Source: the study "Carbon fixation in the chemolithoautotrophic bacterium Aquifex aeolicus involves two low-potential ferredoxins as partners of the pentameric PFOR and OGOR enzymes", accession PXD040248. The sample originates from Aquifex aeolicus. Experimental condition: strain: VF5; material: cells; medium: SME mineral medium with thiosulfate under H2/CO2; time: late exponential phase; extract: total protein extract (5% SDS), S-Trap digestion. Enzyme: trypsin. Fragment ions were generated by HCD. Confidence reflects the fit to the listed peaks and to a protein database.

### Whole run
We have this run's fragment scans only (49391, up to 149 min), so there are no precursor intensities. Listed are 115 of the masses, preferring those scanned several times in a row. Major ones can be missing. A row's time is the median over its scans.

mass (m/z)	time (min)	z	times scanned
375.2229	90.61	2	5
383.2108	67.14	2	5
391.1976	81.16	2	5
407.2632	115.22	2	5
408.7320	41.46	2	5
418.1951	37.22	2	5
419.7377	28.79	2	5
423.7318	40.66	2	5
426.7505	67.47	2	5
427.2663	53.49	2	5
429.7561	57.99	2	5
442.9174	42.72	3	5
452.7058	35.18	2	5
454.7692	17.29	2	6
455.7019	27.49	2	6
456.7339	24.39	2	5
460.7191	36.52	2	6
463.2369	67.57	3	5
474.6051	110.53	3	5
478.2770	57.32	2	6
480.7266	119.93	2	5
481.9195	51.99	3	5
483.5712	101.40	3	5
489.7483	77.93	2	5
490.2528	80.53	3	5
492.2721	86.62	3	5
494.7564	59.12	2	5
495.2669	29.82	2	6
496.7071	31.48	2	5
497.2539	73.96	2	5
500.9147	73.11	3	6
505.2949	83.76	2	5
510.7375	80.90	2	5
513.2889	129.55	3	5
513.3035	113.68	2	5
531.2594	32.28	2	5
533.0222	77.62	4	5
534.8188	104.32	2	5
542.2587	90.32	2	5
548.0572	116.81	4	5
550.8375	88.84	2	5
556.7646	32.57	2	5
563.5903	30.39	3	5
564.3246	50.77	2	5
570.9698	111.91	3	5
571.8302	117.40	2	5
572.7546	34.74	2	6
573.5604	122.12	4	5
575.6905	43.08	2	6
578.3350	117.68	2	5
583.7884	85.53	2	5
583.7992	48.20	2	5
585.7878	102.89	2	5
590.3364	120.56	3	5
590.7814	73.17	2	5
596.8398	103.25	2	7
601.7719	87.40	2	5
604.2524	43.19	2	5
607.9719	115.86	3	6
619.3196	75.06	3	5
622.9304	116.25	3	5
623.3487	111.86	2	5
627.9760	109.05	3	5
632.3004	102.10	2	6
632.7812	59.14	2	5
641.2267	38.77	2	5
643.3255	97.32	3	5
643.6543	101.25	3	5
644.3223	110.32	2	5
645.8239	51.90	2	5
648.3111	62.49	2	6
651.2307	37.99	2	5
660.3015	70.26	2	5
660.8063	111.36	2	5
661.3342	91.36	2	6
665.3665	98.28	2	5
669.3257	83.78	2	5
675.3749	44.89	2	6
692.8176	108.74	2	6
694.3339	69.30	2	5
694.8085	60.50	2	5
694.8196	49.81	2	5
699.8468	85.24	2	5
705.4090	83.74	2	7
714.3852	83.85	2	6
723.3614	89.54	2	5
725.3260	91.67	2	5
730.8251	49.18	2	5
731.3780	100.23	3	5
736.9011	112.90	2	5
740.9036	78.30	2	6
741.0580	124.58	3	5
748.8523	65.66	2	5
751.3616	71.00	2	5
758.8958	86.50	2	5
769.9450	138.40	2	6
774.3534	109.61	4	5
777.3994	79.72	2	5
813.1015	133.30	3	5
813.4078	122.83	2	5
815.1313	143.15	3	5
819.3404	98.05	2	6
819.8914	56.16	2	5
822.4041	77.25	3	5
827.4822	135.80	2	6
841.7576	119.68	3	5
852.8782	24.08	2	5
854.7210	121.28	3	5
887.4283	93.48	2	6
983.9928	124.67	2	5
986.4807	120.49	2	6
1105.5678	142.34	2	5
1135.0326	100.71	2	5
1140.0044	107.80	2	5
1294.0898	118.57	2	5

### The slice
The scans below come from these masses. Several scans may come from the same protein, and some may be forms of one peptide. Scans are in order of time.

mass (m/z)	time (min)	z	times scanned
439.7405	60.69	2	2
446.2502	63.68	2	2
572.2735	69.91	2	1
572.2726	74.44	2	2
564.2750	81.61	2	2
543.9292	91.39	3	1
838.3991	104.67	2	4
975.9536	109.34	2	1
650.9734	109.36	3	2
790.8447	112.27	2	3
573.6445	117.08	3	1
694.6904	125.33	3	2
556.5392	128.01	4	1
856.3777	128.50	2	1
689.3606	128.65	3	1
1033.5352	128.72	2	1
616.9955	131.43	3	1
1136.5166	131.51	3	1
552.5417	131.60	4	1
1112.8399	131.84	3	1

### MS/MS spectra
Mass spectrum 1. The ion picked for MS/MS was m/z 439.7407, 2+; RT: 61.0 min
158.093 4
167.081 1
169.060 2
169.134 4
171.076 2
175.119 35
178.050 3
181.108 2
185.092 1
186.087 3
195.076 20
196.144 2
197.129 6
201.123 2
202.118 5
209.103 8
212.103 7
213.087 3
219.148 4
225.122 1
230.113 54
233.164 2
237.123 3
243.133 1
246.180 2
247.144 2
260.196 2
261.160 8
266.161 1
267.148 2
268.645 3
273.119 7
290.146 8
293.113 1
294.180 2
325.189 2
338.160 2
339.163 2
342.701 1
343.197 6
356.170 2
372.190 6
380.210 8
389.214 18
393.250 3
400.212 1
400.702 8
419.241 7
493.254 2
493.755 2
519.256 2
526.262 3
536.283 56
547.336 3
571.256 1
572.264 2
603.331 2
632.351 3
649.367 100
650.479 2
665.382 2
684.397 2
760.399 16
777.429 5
Leading candidate: unknown

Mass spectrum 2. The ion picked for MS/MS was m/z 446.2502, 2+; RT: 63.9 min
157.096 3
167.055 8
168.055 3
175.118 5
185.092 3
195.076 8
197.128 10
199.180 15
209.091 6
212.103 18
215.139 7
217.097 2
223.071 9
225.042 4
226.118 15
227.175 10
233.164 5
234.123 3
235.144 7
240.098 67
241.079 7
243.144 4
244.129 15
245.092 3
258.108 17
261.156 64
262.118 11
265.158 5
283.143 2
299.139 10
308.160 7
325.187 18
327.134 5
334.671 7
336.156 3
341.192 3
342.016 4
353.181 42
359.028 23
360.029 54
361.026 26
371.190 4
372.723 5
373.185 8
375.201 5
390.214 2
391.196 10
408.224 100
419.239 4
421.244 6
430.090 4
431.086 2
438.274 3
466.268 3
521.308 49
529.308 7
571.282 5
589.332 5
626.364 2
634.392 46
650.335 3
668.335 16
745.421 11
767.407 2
Leading candidate: EQLIFNK (95%)
Protein: Heterodisulfide reductase subunit B (aq_392, O66713)
Peak identities:
y2: 261.156
y3: 408.224
y4: 521.308
y5: 634.392
b2: 258.108
b3: 371.190
y2-H2O: 243.144
y2-NH3: 244.129
y3-H2O: 390.214
y3-NH3: 391.196
y6-NH3: 745.421
b2-H2O: 240.098
b2-NH3: 241.079
b3-H2O: 353.181
b4-H2O: 466.268
LI-CO internal: 199.180
LI internal: 227.175
FN-CO internal: 234.123
FN internal: 262.118
IFN internal: 375.201

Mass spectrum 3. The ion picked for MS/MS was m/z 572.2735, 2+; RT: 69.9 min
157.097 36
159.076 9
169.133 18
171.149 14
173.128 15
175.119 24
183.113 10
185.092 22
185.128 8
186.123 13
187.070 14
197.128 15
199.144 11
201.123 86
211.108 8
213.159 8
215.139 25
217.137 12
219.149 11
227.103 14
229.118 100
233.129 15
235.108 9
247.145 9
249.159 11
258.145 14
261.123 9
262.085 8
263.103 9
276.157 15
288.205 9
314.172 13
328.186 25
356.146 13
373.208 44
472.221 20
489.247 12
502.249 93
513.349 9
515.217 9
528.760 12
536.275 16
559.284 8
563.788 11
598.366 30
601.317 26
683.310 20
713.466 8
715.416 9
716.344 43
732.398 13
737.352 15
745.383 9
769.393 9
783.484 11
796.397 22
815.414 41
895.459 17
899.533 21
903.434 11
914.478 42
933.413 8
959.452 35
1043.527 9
Leading candidate: SPYLM[Oxidation]YPEK (99%)
Protein: Heterodisulfide reductase subunit B (aq_392, O66713)
Peak identities:
y2: 276.157
y3: 373.208
y4: 536.275
y5: 683.310
y6: 796.397
y7: 959.452
y8++: 528.760
b2: 185.092
y2-H2O: 258.145
y6-CH4SO: 732.398
y7-CH4SO: 895.459
a2: 157.097
Looks chimeric with: VEVVDVPEEK, charge 2, m/z 571.80; its peaks: b2 229.118, b3 328.186, y4 502.249, y6 716.344, y7 815.414, y9 1043.527

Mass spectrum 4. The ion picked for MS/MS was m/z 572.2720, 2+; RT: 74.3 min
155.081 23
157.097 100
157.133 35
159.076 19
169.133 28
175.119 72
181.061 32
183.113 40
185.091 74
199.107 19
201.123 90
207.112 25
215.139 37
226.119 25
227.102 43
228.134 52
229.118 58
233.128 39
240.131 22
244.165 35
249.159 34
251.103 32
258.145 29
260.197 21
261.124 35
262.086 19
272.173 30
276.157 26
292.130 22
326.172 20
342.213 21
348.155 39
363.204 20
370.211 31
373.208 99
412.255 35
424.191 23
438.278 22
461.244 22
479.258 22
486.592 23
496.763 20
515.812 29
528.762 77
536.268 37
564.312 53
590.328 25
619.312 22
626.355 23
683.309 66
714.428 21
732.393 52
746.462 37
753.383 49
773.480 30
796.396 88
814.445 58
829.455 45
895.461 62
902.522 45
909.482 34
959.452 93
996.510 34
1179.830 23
Same precursor as scan 3, but 4 min later. Recurring here: scan 3's b2, y2, y3, y4, y5, y6, y7 and y8++.
Leading candidate: SPYLM[Oxidation]YPEK (99%)
Protein: Heterodisulfide reductase subunit B (aq_392, O66713)
Peak identities:
y2: 276.157
y3: 373.208
y4: 536.268
y5: 683.309
y6: 796.396
y7: 959.452
y8++: 528.762
b2: 185.091
b3: 348.155
b4: 461.244
y2-H2O: 258.145
y5-CH4SO: 619.312
y6-CH4SO: 732.393
y7-CH4SO: 895.461
a2: 157.097
YLM[Oxidation] internal: 424.191

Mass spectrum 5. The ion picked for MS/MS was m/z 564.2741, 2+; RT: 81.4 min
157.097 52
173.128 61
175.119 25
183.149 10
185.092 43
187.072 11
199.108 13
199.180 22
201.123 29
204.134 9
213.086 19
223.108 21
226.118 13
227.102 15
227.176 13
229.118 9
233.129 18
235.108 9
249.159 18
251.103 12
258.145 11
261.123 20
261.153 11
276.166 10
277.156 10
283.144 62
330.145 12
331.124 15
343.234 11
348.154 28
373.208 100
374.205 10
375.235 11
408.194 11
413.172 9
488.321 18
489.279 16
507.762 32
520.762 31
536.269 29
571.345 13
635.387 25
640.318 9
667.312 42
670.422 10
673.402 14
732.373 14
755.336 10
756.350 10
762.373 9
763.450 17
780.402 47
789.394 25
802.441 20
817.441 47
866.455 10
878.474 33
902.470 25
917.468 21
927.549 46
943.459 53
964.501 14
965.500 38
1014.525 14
Against scan 4, the neutral mass is about 16.00 Da lighter. The peaks in common include that scan's b2, b3, y3 and y4. Moved by the same mass, divided by the ion's charge: scan 4's y5 to 667.312, y6 to 780.402, y7 to 943.459, y8++ to 520.762.
Leading candidate: SPYLMYPEK (99%)
Protein: Heterodisulfide reductase subunit B (aq_392, O66713)
Peak identities:
y3: 373.208
y4: 536.269
y5: 667.312
y6: 780.402
y7: 943.459
y8++: 520.762
b2: 185.092
b3: 348.154
b6: 755.336
y2-H2O: 258.145
y6-H2O: 762.373
b3-H2O: 330.145
a2: 157.097
PYL internal: 374.205
YLM internal: 408.194
Looks chimeric with: YSDQFIVTR, charge 2, m/z 564.79; its peaks: y1 175.119, b2 251.103, y2 276.166, y3 375.235, y4 488.321, y5 635.387, y6 763.450, y7 878.474, y8 965.500

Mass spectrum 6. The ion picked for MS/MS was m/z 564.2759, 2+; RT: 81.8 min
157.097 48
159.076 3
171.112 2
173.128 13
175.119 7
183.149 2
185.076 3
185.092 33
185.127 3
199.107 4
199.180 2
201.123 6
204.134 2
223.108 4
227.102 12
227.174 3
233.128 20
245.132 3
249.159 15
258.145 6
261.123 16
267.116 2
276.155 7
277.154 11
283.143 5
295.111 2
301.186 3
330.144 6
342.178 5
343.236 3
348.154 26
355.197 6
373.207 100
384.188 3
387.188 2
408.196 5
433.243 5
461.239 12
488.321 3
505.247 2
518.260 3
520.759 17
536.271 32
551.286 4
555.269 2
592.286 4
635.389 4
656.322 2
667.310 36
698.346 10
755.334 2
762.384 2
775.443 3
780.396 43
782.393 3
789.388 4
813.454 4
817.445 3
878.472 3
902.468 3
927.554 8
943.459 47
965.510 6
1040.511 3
Same precursor as scan 5 and at about the same time. Shared peaks include scan 5's b2, b3, y3, y4, y5, y6, y7 and y8++.
Leading candidate: SPYLMYPEK (99%)
Protein: Heterodisulfide reductase subunit B (aq_392, O66713)
Peak identities:
y2: 276.155
y3: 373.207
y4: 536.271
y5: 667.310
y6: 780.396
y7: 943.459
y8: 1040.511
y8++: 520.759
b2: 185.092
b3: 348.154
b4: 461.239
y2-H2O: 258.145
y3-H2O: 355.197
y4-H2O: 518.260
y6-H2O: 762.384
b3-H2O: 330.144
a2: 157.097
a4: 433.243
precursor-H2O++: 555.269
PE-CO internal: 199.107
PE internal: 227.102
PY-CO internal: 233.128
LM internal: 245.132
YL-CO internal: 249.159
PY internal: 261.123
MY-CO internal: 267.116
YL internal: 277.154
MY internal: 295.111
YLM internal: 408.196
PYLM internal: 505.247

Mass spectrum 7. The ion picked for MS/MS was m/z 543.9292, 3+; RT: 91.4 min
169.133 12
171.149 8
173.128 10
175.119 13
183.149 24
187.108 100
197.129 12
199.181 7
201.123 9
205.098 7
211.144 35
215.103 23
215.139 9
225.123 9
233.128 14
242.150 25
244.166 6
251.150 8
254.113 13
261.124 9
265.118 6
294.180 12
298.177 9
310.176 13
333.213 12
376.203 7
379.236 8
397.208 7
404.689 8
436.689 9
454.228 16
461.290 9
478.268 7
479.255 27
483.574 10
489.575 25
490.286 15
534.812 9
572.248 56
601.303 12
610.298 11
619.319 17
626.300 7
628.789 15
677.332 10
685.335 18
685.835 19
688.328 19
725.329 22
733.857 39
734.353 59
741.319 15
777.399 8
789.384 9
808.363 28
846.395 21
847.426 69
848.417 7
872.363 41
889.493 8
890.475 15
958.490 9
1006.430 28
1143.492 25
Leading candidate: YPLIHC[Carbamidomethyl]GTSFGSYK (99%)
Protein: Heterodisulfide reductase subunit B (aq_392, O66713)
Peak identities:
y2: 310.176
y3: 397.208
y4: 454.228
y5: 601.303
y6: 688.328
y7: 789.384
y8: 846.395
y9: 1006.430
y10: 1143.492
y10++: 572.248
y11++: 628.789
y12++: 685.335
y13++: 733.857
y13+++: 489.575
b2: 261.124
a2: 233.128
PLIH internal: 461.290
y12++ iso1: 685.835
y13++ iso1: 734.353

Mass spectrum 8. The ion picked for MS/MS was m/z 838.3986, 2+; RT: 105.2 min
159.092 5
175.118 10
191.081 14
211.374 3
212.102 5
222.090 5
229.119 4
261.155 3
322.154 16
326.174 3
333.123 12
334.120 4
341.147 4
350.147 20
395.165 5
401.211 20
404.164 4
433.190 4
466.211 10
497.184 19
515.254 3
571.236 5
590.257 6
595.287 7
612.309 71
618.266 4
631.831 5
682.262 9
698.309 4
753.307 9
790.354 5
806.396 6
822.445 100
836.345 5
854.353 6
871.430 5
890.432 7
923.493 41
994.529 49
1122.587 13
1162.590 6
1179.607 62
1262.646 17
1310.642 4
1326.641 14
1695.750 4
Leading candidate: no reliable match

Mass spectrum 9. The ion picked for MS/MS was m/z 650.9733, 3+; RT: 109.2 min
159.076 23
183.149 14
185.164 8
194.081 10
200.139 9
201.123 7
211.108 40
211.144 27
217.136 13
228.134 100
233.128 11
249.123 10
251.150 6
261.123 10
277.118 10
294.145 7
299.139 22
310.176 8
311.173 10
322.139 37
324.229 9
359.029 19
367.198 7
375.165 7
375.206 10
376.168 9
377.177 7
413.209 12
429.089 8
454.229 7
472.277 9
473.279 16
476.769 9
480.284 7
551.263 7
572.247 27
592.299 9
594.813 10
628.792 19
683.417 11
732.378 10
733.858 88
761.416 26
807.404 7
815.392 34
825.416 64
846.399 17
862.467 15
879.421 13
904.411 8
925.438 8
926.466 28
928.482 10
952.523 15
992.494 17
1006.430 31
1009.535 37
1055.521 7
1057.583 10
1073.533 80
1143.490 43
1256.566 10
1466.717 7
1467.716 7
Against scan 7, the neutral mass is about 321.13 Da heavier. The peaks in common include that scan's y2, y4, y8, y9, y10, y10++, y11++ and y13++.
Leading candidate: TGYYPLIHC[Carbamidomethyl]GTSFGSYK (99%)
Protein: Heterodisulfide reductase subunit B (aq_392, O66713)
Peak identities:
y2: 310.176
y4: 454.229
y8: 846.399
y9: 1006.430
y10: 1143.490
y10++: 572.247
y11: 1256.566
y11++: 628.792
y13: 1466.717
y13++: 733.858
y14++: 815.392
y16++: 925.438
b2: 159.076
b3: 322.139
a3: 294.145
PLI internal: 324.229
y13 iso1: 1467.716
Looks chimeric with: VQFTPTM[Oxidation]LGYK, charge 2, m/z 650.84; its peaks: b2 228.134, y3 367.198, b3 375.206, y4 480.284, y7 825.416, y8 926.466, y9 1073.533

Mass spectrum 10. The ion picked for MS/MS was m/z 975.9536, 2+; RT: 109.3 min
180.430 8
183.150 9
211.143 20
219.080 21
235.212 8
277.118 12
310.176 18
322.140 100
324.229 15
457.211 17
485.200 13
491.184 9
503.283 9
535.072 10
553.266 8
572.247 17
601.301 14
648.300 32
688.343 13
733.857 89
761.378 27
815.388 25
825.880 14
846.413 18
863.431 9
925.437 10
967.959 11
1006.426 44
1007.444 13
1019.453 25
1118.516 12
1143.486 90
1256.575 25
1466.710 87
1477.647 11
Same neutral mass as scan 9, in a different charge state and at about the same time. Recurring here: scan 9's y9, y10, y10++, y11, y13, y13++, y14++ and y16++.
Leading candidate: TGYYPLIHC[Carbamidomethyl]GTSFGSYK (99%)
Protein: Heterodisulfide reductase subunit B (aq_392, O66713)
Peak identities:
y2: 310.176
y5: 601.301
y8: 846.413
y9: 1006.426
y10: 1143.486
y10++: 572.247
y11: 1256.575
y13: 1466.710
y13++: 733.857
y14++: 815.388
y16++: 925.437
b3: 322.140
b4: 485.200
b9++: 553.266
a4: 457.211
PL-CO internal: 183.150
PL internal: 211.143
PLI internal: 324.229

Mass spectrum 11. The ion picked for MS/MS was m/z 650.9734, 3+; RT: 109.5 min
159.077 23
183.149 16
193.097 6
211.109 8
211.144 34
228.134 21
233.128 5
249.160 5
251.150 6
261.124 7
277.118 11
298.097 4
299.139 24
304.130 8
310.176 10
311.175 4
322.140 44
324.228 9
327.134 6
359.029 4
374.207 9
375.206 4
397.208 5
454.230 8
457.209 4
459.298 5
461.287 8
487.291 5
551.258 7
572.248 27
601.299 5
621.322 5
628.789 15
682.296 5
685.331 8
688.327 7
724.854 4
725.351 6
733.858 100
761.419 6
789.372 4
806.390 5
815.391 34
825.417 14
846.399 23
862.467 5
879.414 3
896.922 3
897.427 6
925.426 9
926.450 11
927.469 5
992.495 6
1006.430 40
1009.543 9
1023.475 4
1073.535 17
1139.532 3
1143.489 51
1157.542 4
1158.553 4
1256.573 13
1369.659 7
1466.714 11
Same precursor as scan 9 and at about the same time. Shared peaks include that scan's y10, y10++, y11, y11++, y13, y13++, y14++ and y16++.
Leading candidate: TGYYPLIHC[Carbamidomethyl]GTSFGSYK (99%)
Protein: Heterodisulfide reductase subunit B (aq_392, O66713)
Peak identities:
y2: 310.176
y3: 397.208
y4: 454.230
y5: 601.299
y6: 688.327
y7: 789.372
y8: 846.399
y9: 1006.430
y10: 1143.489
y10++: 572.248
y11: 1256.573
y11++: 628.789
y12: 1369.659
y12++: 685.331
y13: 1466.714
y13++: 733.858
y14++: 815.391
y15++: 896.922
y16++: 925.426
b2: 159.077
b3: 322.140
y13-H2O++: 724.854
y13-NH3++: 725.351
y14-H2O++: 806.390
b3-H2O: 304.130
b8-H2O: 927.469
PL-CO internal: 183.149
PL internal: 211.144
YP-CO internal: 233.128
IH internal: 251.150
YP internal: 261.124
HC[Carbamidomethyl] internal: 298.097
YY-CO internal: 299.139
PLI internal: 324.228
YY internal: 327.134
YPL internal: 374.207
PLIH internal: 461.287
YPLI internal: 487.291
PLIHC[Carbamidomethyl] internal: 621.322
y15++ iso1: 897.427

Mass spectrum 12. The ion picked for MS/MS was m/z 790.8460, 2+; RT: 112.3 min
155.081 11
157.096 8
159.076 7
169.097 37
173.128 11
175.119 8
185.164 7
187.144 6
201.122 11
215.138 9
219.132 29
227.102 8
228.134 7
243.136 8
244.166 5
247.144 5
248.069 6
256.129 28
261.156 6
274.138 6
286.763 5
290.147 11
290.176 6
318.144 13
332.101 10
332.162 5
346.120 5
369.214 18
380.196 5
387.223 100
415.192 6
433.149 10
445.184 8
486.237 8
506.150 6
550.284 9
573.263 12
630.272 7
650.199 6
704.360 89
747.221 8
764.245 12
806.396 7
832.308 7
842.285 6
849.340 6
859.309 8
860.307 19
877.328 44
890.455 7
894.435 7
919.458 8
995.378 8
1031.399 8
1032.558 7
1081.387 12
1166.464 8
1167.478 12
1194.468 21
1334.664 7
Leading candidate: SC[Carbamidomethyl]GQC[Carbamidomethyl]GNIPGYPASI (99%)
Protein: Heterodisulfide reductase subunit B (aq_392, O66713)
Peak identities:
y2: 219.132
y4: 387.223
y5: 550.284
y7: 704.360
b2: 248.069
b4: 433.149
b6: 650.199
b7: 764.245
b8: 877.328
b10: 1031.399
b11: 1194.468
y2-H2O: 201.122
y4-H2O: 369.214
b7-NH3: 747.221
b8-H2O: 859.309
b8-NH3: 860.307
a11: 1166.464
PG internal: 155.081
AS internal: 159.076
PA internal: 169.097
NI internal: 228.134
PAS internal: 256.129
PGY internal: 318.144
C[Carbamidomethyl]GN internal: 332.101
YPA internal: 332.162
C[Carbamidomethyl]GQ internal: 346.120
C[Carbamidomethyl]GNI internal: 445.184
PGYPA internal: 486.237
C[Carbamidomethyl]GQC[Carbamidomethyl] internal: 506.150
PGYPAS internal: 573.263

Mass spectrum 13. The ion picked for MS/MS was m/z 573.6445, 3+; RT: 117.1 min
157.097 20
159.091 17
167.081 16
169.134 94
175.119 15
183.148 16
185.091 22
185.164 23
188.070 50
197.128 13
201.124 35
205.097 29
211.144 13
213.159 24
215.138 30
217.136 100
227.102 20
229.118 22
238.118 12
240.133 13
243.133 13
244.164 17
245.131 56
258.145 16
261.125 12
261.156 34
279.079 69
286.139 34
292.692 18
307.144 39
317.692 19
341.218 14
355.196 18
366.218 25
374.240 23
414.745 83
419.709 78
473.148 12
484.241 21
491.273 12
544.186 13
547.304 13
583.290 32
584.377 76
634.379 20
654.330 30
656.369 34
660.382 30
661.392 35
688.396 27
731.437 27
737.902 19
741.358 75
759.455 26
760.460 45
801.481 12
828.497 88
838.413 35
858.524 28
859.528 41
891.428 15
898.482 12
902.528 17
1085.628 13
Leading candidate: LMYPEKEPFPILNK (99%)
Protein: Heterodisulfide reductase subunit B (aq_392, O66713)
Peak identities:
y2: 261.156
y3: 374.240
y4++: 244.164
y5: 584.377
y5++: 292.692
y6: 731.437
y7: 828.497
y9: 1085.628
y11++: 656.369
y12++: 737.902
b2: 245.131
b7: 891.428
a2: 217.136
ILN internal: 341.218
PEK internal: 355.196
PEKE internal: 484.241

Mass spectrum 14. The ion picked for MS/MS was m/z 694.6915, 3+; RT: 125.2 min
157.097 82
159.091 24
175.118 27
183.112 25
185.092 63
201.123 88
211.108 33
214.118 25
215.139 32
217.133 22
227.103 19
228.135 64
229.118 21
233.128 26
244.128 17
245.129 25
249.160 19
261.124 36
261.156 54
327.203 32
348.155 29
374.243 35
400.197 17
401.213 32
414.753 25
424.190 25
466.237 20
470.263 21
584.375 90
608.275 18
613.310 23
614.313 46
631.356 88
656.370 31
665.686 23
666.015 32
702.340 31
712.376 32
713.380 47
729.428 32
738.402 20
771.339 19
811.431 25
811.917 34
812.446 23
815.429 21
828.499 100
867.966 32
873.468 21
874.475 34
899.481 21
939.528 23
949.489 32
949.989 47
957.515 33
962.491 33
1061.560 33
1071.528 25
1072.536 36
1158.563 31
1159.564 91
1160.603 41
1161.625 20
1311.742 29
Against scan 4, the neutral mass is about 938.52 Da heavier. Recurring here: that scan's b2 and b3. Shifted by that mass: that scan's y3 to 1311.742 (y11 here).
Leading candidate: SPYLM[Oxidation]YPEKEPFPILNK (99%)
Protein: Heterodisulfide reductase subunit B (aq_392, O66713)
Peak identities:
y2: 261.156
y3: 374.243
y5: 584.375
y7: 828.499
y7++: 414.753
y11: 1311.742
y11++: 656.370
y13++: 811.431
y14++: 867.966
y15++: 949.489
y16+++: 665.686
b2: 185.092
b3: 348.155
b5: 608.275
b6: 771.339
y2-NH3: 244.128
y8-H2O: 939.528
y8-H2O++: 470.263
a2: 157.097
YLM[Oxidation] internal: 424.190
y16+++ iso1: 666.015
y15++ iso1: 949.989

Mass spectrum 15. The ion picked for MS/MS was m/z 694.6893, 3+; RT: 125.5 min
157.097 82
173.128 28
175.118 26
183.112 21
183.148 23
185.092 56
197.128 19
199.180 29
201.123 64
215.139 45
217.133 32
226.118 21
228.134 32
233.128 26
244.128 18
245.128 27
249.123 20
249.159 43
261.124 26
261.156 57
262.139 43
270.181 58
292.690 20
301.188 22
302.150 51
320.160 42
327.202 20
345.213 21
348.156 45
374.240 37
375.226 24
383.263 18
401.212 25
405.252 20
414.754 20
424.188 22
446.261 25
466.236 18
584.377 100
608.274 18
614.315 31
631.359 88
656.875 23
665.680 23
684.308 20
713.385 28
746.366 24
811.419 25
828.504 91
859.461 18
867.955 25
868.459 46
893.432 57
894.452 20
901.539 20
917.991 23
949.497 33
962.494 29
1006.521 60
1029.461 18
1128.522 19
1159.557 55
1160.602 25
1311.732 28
Same precursor as scan 14 and at about the same time. The peaks in common include that scan's y5, y7, y7++, y11, y13++, y14++, y15++ and y16+++.
Leading candidate: SPYLM[Oxidation]YPEKEPFPILNK (99%)
Protein: Heterodisulfide reductase subunit B (aq_392, O66713)
Peak identities:
y2: 261.156
y3: 374.240
y5: 584.377
y5++: 292.690
y7: 828.504
y7++: 414.754
y11: 1311.732
y13++: 811.419
y14++: 867.955
y15++: 949.497
y16+++: 665.680
b2: 185.092
b3: 348.156
b5: 608.274
y2-NH3: 244.128
a2: 157.097
a3: 320.160
YLM[Oxidation] internal: 424.188
PYLM[Oxidation]Y internal: 684.308
y14++ iso1: 868.459

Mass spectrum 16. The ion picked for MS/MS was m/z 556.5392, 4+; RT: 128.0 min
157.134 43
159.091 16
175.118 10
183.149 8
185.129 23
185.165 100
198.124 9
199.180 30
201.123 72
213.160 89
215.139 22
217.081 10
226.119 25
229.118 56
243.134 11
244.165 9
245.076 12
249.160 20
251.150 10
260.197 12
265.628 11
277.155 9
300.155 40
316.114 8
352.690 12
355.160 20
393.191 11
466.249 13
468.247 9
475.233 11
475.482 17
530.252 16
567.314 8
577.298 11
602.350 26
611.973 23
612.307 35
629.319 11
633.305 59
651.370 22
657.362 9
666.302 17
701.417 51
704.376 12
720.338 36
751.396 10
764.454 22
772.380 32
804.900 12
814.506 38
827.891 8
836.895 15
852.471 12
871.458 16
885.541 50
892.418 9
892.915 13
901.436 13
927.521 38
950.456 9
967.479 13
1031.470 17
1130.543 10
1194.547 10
Leading candidate: IVIPQEIVHYSEWVHAM[Oxidation]R (99%)
Protein: Heterodisulfide reductase subunit B (aq_392, O66713)
Peak identities:
y1: 175.118
y3: 393.191
y4: 530.252
y4++: 265.628
y5: 629.319
y8: 1031.470
y9: 1194.547
y10++: 666.302
y12++: 772.380
y13++: 836.895
y15+++: 633.305
y15++++: 475.233
b2: 213.160
y4-CH4SO: 466.249
y6-CH4SO: 751.396
y8-CH4SO: 967.479
y9-CH4SO: 1130.543
y13-CH4SO++: 804.900
y13-H2O++: 827.891
y14-NH3++: 892.418
a2: 185.165
PQE internal: 355.160
IPQE internal: 468.247
PQEIV internal: 567.314
PQEIVH internal: 704.376
imm. W: 159.091
y15++++ iso1: 475.482
y14-NH3++ iso1: 892.915

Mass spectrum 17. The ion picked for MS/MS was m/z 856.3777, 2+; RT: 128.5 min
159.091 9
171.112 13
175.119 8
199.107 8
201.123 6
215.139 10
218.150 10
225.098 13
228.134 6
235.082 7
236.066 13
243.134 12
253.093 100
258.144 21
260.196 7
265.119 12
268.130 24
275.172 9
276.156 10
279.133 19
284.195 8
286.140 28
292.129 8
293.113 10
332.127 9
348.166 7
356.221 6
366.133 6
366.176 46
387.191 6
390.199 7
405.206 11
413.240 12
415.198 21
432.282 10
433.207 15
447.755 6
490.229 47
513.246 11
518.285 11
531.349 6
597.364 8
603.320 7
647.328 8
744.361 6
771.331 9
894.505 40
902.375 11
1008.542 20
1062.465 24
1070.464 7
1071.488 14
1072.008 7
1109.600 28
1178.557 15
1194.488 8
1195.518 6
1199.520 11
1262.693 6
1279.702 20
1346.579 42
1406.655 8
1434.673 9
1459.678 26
Leading candidate: DHLFEEMYELEEK (99%)
Protein: Heterodisulfide reductase subunit B (aq_392, O66713)
Peak identities:
y2: 276.156
y4: 518.285
y5: 647.328
y8: 1070.464
y9: 1199.520
y10: 1346.579
y11: 1459.678
b2: 253.093
b3: 366.176
b4: 513.246
b6: 771.331
b7: 902.375
b9: 1194.488
y2-H2O: 258.144
y3-H2O: 387.191
b2-H2O: 235.082
b3-H2O: 348.166
a2: 225.098

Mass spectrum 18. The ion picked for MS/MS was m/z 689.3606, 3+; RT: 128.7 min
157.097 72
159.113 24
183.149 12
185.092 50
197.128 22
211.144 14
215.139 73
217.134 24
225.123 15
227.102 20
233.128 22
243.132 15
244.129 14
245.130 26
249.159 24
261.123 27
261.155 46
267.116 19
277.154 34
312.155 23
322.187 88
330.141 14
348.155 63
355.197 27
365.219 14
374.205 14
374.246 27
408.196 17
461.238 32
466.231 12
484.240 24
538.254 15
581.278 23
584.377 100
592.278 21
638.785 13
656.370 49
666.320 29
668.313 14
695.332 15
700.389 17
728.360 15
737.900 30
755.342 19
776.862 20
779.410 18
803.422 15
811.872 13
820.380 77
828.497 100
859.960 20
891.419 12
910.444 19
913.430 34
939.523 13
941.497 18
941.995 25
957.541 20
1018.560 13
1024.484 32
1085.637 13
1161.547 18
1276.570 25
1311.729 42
Against scan 15, this peptide measures about 15.99 Da lighter. The peaks in common include that scan's b2, b3, y2, y5, y7 and y11. Moved by the same mass, divided by the ion's charge: that scan's b5 to 592.278, y13++ to 803.422, y14++ to 859.960, y15++ to 941.497.
Leading candidate: SPYLMYPEKEPFPILNK (99%)
Protein: Heterodisulfide reductase subunit B (aq_392, O66713)
Peak identities:
y2: 261.155
y5: 584.377
y7: 828.497
y8: 957.541
y9: 1085.637
y11: 1311.729
y11++: 656.370
y12++: 737.900
y13++: 803.422
y14++: 859.960
y15++: 941.497
b2: 185.092
b3: 348.155
b4: 461.238
b5: 592.278
b6: 755.342
b11++: 668.313
y2-NH3: 244.129
y8-H2O: 939.523
b3-H2O: 330.141
a2: 157.097
PI-CO internal: 183.149
PI internal: 211.144
PE internal: 227.102
PY-CO internal: 233.128
LM internal: 245.130
YL-CO internal: 249.159
PY internal: 261.123
YL internal: 277.154
PEK internal: 355.197
PYL internal: 374.205
YLM internal: 408.196
PEKE internal: 484.240
PEKEPF internal: 728.360
y15++ iso1: 941.995

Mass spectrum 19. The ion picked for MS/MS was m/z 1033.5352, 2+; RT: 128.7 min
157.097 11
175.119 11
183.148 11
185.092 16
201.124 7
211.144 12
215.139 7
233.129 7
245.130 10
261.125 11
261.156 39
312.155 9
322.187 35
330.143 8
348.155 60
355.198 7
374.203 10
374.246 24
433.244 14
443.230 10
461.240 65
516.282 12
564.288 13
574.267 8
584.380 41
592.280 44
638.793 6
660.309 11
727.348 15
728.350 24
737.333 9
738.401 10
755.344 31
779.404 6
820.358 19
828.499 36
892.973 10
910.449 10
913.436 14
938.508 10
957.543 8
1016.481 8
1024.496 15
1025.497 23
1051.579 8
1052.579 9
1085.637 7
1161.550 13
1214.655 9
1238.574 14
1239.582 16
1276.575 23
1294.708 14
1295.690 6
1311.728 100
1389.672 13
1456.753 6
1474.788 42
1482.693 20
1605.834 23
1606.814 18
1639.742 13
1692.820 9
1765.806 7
The same neutral mass as scan 18, in a different charge state and at about the same time. The peaks in common include that scan's b5, b6, y2, y5, y7, y8, y9 and y11.
Leading candidate: SPYLMYPEKEPFPILNK (99%)
Protein: Heterodisulfide reductase subunit B (aq_392, O66713)
Peak identities:
y2: 261.156
y5: 584.380
y7: 828.499
y8: 957.543
y9: 1085.637
y11: 1311.728
y12: 1474.788
y13: 1605.834
b2: 185.092
b3: 348.155
b4: 461.240
b5: 592.280
b6: 755.344
b10: 1238.574
b12: 1482.693
b14: 1692.820
y11-NH3: 1294.708
b3-H2O: 330.143
b4-H2O: 443.230
b5-H2O: 574.267
b6-H2O: 737.333
a2: 157.097
a4: 433.244
a5: 564.288
a6: 727.348
PI-CO internal: 183.148
PI internal: 211.144
PY-CO internal: 233.129
LM internal: 245.130
PY internal: 261.125
PEK internal: 355.198
b10 iso1: 1239.582

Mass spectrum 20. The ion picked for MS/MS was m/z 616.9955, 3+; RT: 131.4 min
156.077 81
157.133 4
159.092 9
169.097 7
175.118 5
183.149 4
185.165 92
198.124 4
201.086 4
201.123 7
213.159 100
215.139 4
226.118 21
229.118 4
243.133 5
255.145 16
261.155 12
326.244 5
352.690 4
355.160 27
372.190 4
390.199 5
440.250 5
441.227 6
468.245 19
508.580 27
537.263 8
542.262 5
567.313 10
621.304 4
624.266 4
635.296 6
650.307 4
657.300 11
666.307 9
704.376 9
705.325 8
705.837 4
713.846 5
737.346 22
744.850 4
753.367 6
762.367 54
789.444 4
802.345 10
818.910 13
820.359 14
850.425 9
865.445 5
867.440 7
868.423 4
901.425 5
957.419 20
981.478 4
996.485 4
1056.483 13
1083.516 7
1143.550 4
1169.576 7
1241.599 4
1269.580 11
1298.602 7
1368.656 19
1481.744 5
Against scan 16, the neutral mass is about 374.16 Da lighter. The peaks in common include scan 16's b2. Moved by the same mass, divided by the ion's charge: scan 16's y8 to 657.300 (y5 here), y15+++ to 508.580 (y12+++ here).
Leading candidate: IVIPQEIVHYSEWVH (99%)
Protein: Heterodisulfide reductase subunit B (aq_392, O66713)
Peak identities:
y1: 156.077
y2: 255.145
y3: 441.227
y5: 657.300
y6: 820.359
y7: 957.419
y8: 1056.483
y9: 1169.576
y10: 1298.602
y11++: 713.846
y12++: 762.367
y12+++: 508.580
y13++: 818.910
b2: 213.159
b3: 326.244
y6-H2O: 802.345
y11-NH3++: 705.325
y12-H2O++: 753.367
a2: 185.165
PQ-CO internal: 198.124
EI-CO internal: 215.139
PQ internal: 226.118
EI internal: 243.133
PQE internal: 355.160
IPQE internal: 468.245
PQEIV internal: 567.313
PQEIVH internal: 704.376
imm. W: 159.092

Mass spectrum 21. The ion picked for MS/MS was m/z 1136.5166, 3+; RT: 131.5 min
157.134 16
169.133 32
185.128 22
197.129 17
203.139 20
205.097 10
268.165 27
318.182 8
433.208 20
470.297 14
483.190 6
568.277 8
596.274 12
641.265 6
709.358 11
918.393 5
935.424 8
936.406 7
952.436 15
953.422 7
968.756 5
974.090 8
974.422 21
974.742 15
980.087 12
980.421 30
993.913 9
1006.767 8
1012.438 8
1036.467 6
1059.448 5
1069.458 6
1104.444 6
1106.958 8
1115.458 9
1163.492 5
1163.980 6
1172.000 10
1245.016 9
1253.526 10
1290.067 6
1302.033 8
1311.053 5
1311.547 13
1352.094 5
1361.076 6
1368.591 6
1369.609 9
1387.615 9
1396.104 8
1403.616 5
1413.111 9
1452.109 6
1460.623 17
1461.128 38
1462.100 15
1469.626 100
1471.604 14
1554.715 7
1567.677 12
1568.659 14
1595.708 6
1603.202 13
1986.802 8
Leading candidate: FGLDYLNEPHQTSC[Carbamidomethyl]TAWNYHGSGTSNPVALA (90%)
Protein: Heterodisulfide reductase subunit B (aq_392, O66713)
Peak identities:
y2: 203.139
y5: 470.297
y18++: 953.422
b2: 205.097
b3: 318.182
b4: 433.208
b5: 596.274
b6: 709.358
b8: 952.436
b22++: 1290.067
b26++: 1469.626
b28++: 1567.677
b29++: 1603.202
y2-H2O: 185.128
b8-NH3: 935.424
b18-NH3++: 1059.448
b25-H2O++: 1403.616
b26-H2O++: 1460.623
b26-NH3++: 1461.128
a5: 568.277
PVA internal: 268.165

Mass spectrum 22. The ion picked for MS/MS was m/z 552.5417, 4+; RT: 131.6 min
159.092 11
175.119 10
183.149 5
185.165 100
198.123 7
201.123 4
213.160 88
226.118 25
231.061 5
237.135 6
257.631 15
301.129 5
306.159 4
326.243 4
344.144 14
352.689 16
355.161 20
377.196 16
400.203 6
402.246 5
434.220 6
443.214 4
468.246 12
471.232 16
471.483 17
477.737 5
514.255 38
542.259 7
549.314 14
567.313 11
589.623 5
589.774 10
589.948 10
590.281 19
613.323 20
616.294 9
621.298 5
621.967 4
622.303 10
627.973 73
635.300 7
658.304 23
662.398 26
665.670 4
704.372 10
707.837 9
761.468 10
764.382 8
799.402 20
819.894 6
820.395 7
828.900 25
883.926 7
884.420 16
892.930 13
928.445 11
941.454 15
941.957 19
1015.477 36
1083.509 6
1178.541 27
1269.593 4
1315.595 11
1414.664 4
Compared with scan 16, this peptide measures about 15.99 Da lighter. Recurring here: scan 16's b2 and y1. Moved by the same mass, divided by the ion's charge: scan 16's y3 to 377.196, y4 to 514.255, y4++ to 257.631, y5 to 613.323, y8 to 1015.477.
Leading candidate: IVIPQEIVHYSEWVHAMR (99%)
Protein: Heterodisulfide reductase subunit B (aq_392, O66713)
Peak identities:
y1: 175.119
y2: 306.159
y3: 377.196
y4: 514.255
y4++: 257.631
y5: 613.323
y6: 799.402
y6++: 400.203
y7: 928.445
y8: 1015.477
y9: 1178.541
y9++: 589.774
y10: 1315.595
y10++: 658.304
y11: 1414.664
y11++: 707.837
y12++: 764.382
y13++: 828.900
y14++: 892.930
y15++: 941.454
y15+++: 627.973
y15++++: 471.232
y16+++: 665.670
b2: 213.160
b3: 326.243
y13-H2O++: 819.894
y14-H2O++: 883.926
y14-NH3++: 884.420
a2: 185.165
PQ-CO internal: 198.123
PQ internal: 226.118
VH internal: 237.135
HY internal: 301.129
PQE internal: 355.161
IPQE internal: 468.246
PQEIV internal: 567.313
PQEIVH internal: 704.372
imm. W: 159.092
y15++++ iso1: 471.483
y13-H2O++ iso1: 820.395
y15++ iso1: 941.957

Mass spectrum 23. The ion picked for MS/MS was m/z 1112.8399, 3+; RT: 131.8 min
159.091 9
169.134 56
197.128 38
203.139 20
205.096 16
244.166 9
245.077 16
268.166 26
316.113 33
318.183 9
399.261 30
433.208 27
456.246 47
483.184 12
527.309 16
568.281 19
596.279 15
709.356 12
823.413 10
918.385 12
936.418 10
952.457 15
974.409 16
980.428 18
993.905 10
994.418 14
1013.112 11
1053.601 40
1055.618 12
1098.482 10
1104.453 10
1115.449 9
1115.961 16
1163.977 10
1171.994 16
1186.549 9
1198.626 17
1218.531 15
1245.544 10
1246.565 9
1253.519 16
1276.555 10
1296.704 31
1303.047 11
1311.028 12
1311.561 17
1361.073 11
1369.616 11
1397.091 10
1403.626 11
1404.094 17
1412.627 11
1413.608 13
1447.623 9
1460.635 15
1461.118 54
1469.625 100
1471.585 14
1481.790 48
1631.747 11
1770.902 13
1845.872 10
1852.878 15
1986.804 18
Compared with scan 21, this peptide measures about 71.03 Da lighter. Shared peaks include scan 21's b2, b3, b4, b5, b6, b8 and b26++. Shifted by that mass: that scan's y5 to 399.261 (y4 here).
Leading candidate: FGLDYLNEPHQTSC[Carbamidomethyl]TAWNYHGSGTSNPVAL (90%)
Protein: Heterodisulfide reductase subunit B (aq_392, O66713)
Peak identities:
y2: 203.139
y4: 399.261
b2: 205.096
b3: 318.183
b4: 433.208
b5: 596.279
b6: 709.356
b7: 823.413
b8: 952.457
b10: 1186.549
b25++: 1412.627
b26++: 1469.625
b25-H2O++: 1403.626
b25-NH3++: 1404.094
b26-H2O++: 1460.635
b26-NH3++: 1461.118
a5: 568.281
PVA internal: 268.166
imm. W: 159.091

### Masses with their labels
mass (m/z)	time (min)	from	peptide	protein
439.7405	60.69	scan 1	no label	-
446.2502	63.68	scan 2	EQLIFNK	Heterodisulfide reductase subunit B (O66713)
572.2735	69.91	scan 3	SPYLM[Oxidation]YPEK	Heterodisulfide reductase subunit B (O66713)
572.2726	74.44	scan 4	SPYLM[Oxidation]YPEK	Heterodisulfide reductase subunit B (O66713)
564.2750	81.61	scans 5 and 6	SPYLMYPEK	Heterodisulfide reductase subunit B (O66713)
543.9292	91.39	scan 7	YPLIHC[Carbamidomethyl]GTSFGSYK	Heterodisulfide reductase subunit B (O66713)
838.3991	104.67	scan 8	no label	-
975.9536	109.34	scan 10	TGYYPLIHC[Carbamidomethyl]GTSFGSYK	Heterodisulfide reductase subunit B (O66713)
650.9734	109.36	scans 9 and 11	TGYYPLIHC[Carbamidomethyl]GTSFGSYK	Heterodisulfide reductase subunit B (O66713)
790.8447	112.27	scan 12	SC[Carbamidomethyl]GQC[Carbamidomethyl]GNIPGYPASI	Heterodisulfide reductase subunit B (O66713)
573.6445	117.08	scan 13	LMYPEKEPFPILNK	Heterodisulfide reductase subunit B (O66713)
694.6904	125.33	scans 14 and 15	SPYLM[Oxidation]YPEKEPFPILNK	Heterodisulfide reductase subunit B (O66713)
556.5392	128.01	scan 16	IVIPQEIVHYSEWVHAM[Oxidation]R	Heterodisulfide reductase subunit B (O66713)
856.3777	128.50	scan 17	DHLFEEMYELEEK	Heterodisulfide reductase subunit B (O66713)
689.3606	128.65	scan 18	SPYLMYPEKEPFPILNK	Heterodisulfide reductase subunit B (O66713)
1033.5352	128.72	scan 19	SPYLMYPEKEPFPILNK	Heterodisulfide reductase subunit B (O66713)
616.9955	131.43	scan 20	IVIPQEIVHYSEWVH	Heterodisulfide reductase subunit B (O66713)
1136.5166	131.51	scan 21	FGLDYLNEPHQTSC[Carbamidomethyl]TAWNYHGSGTSNPVALA	Heterodisulfide reductase subunit B (O66713)
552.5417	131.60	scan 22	IVIPQEIVHYSEWVHAMR	Heterodisulfide reductase subunit B (O66713)
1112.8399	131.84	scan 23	FGLDYLNEPHQTSC[Carbamidomethyl]TAWNYHGSGTSNPVAL	Heterodisulfide reductase subunit B (O66713)

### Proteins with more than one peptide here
- Scans 2, 3, 4, 5, 6, 7, 9, 10, 11, 12, 13, 14, 15, 16, 17, 18, 19, 20, 21, 22 and 23: 12 peptides of Heterodisulfide reductase subunit B (aq_392, O66713). These scans cover residues 7-23, 28-40, 77-91, 98-128, 141-157, 161-167 and 189-206 of its 222 residues.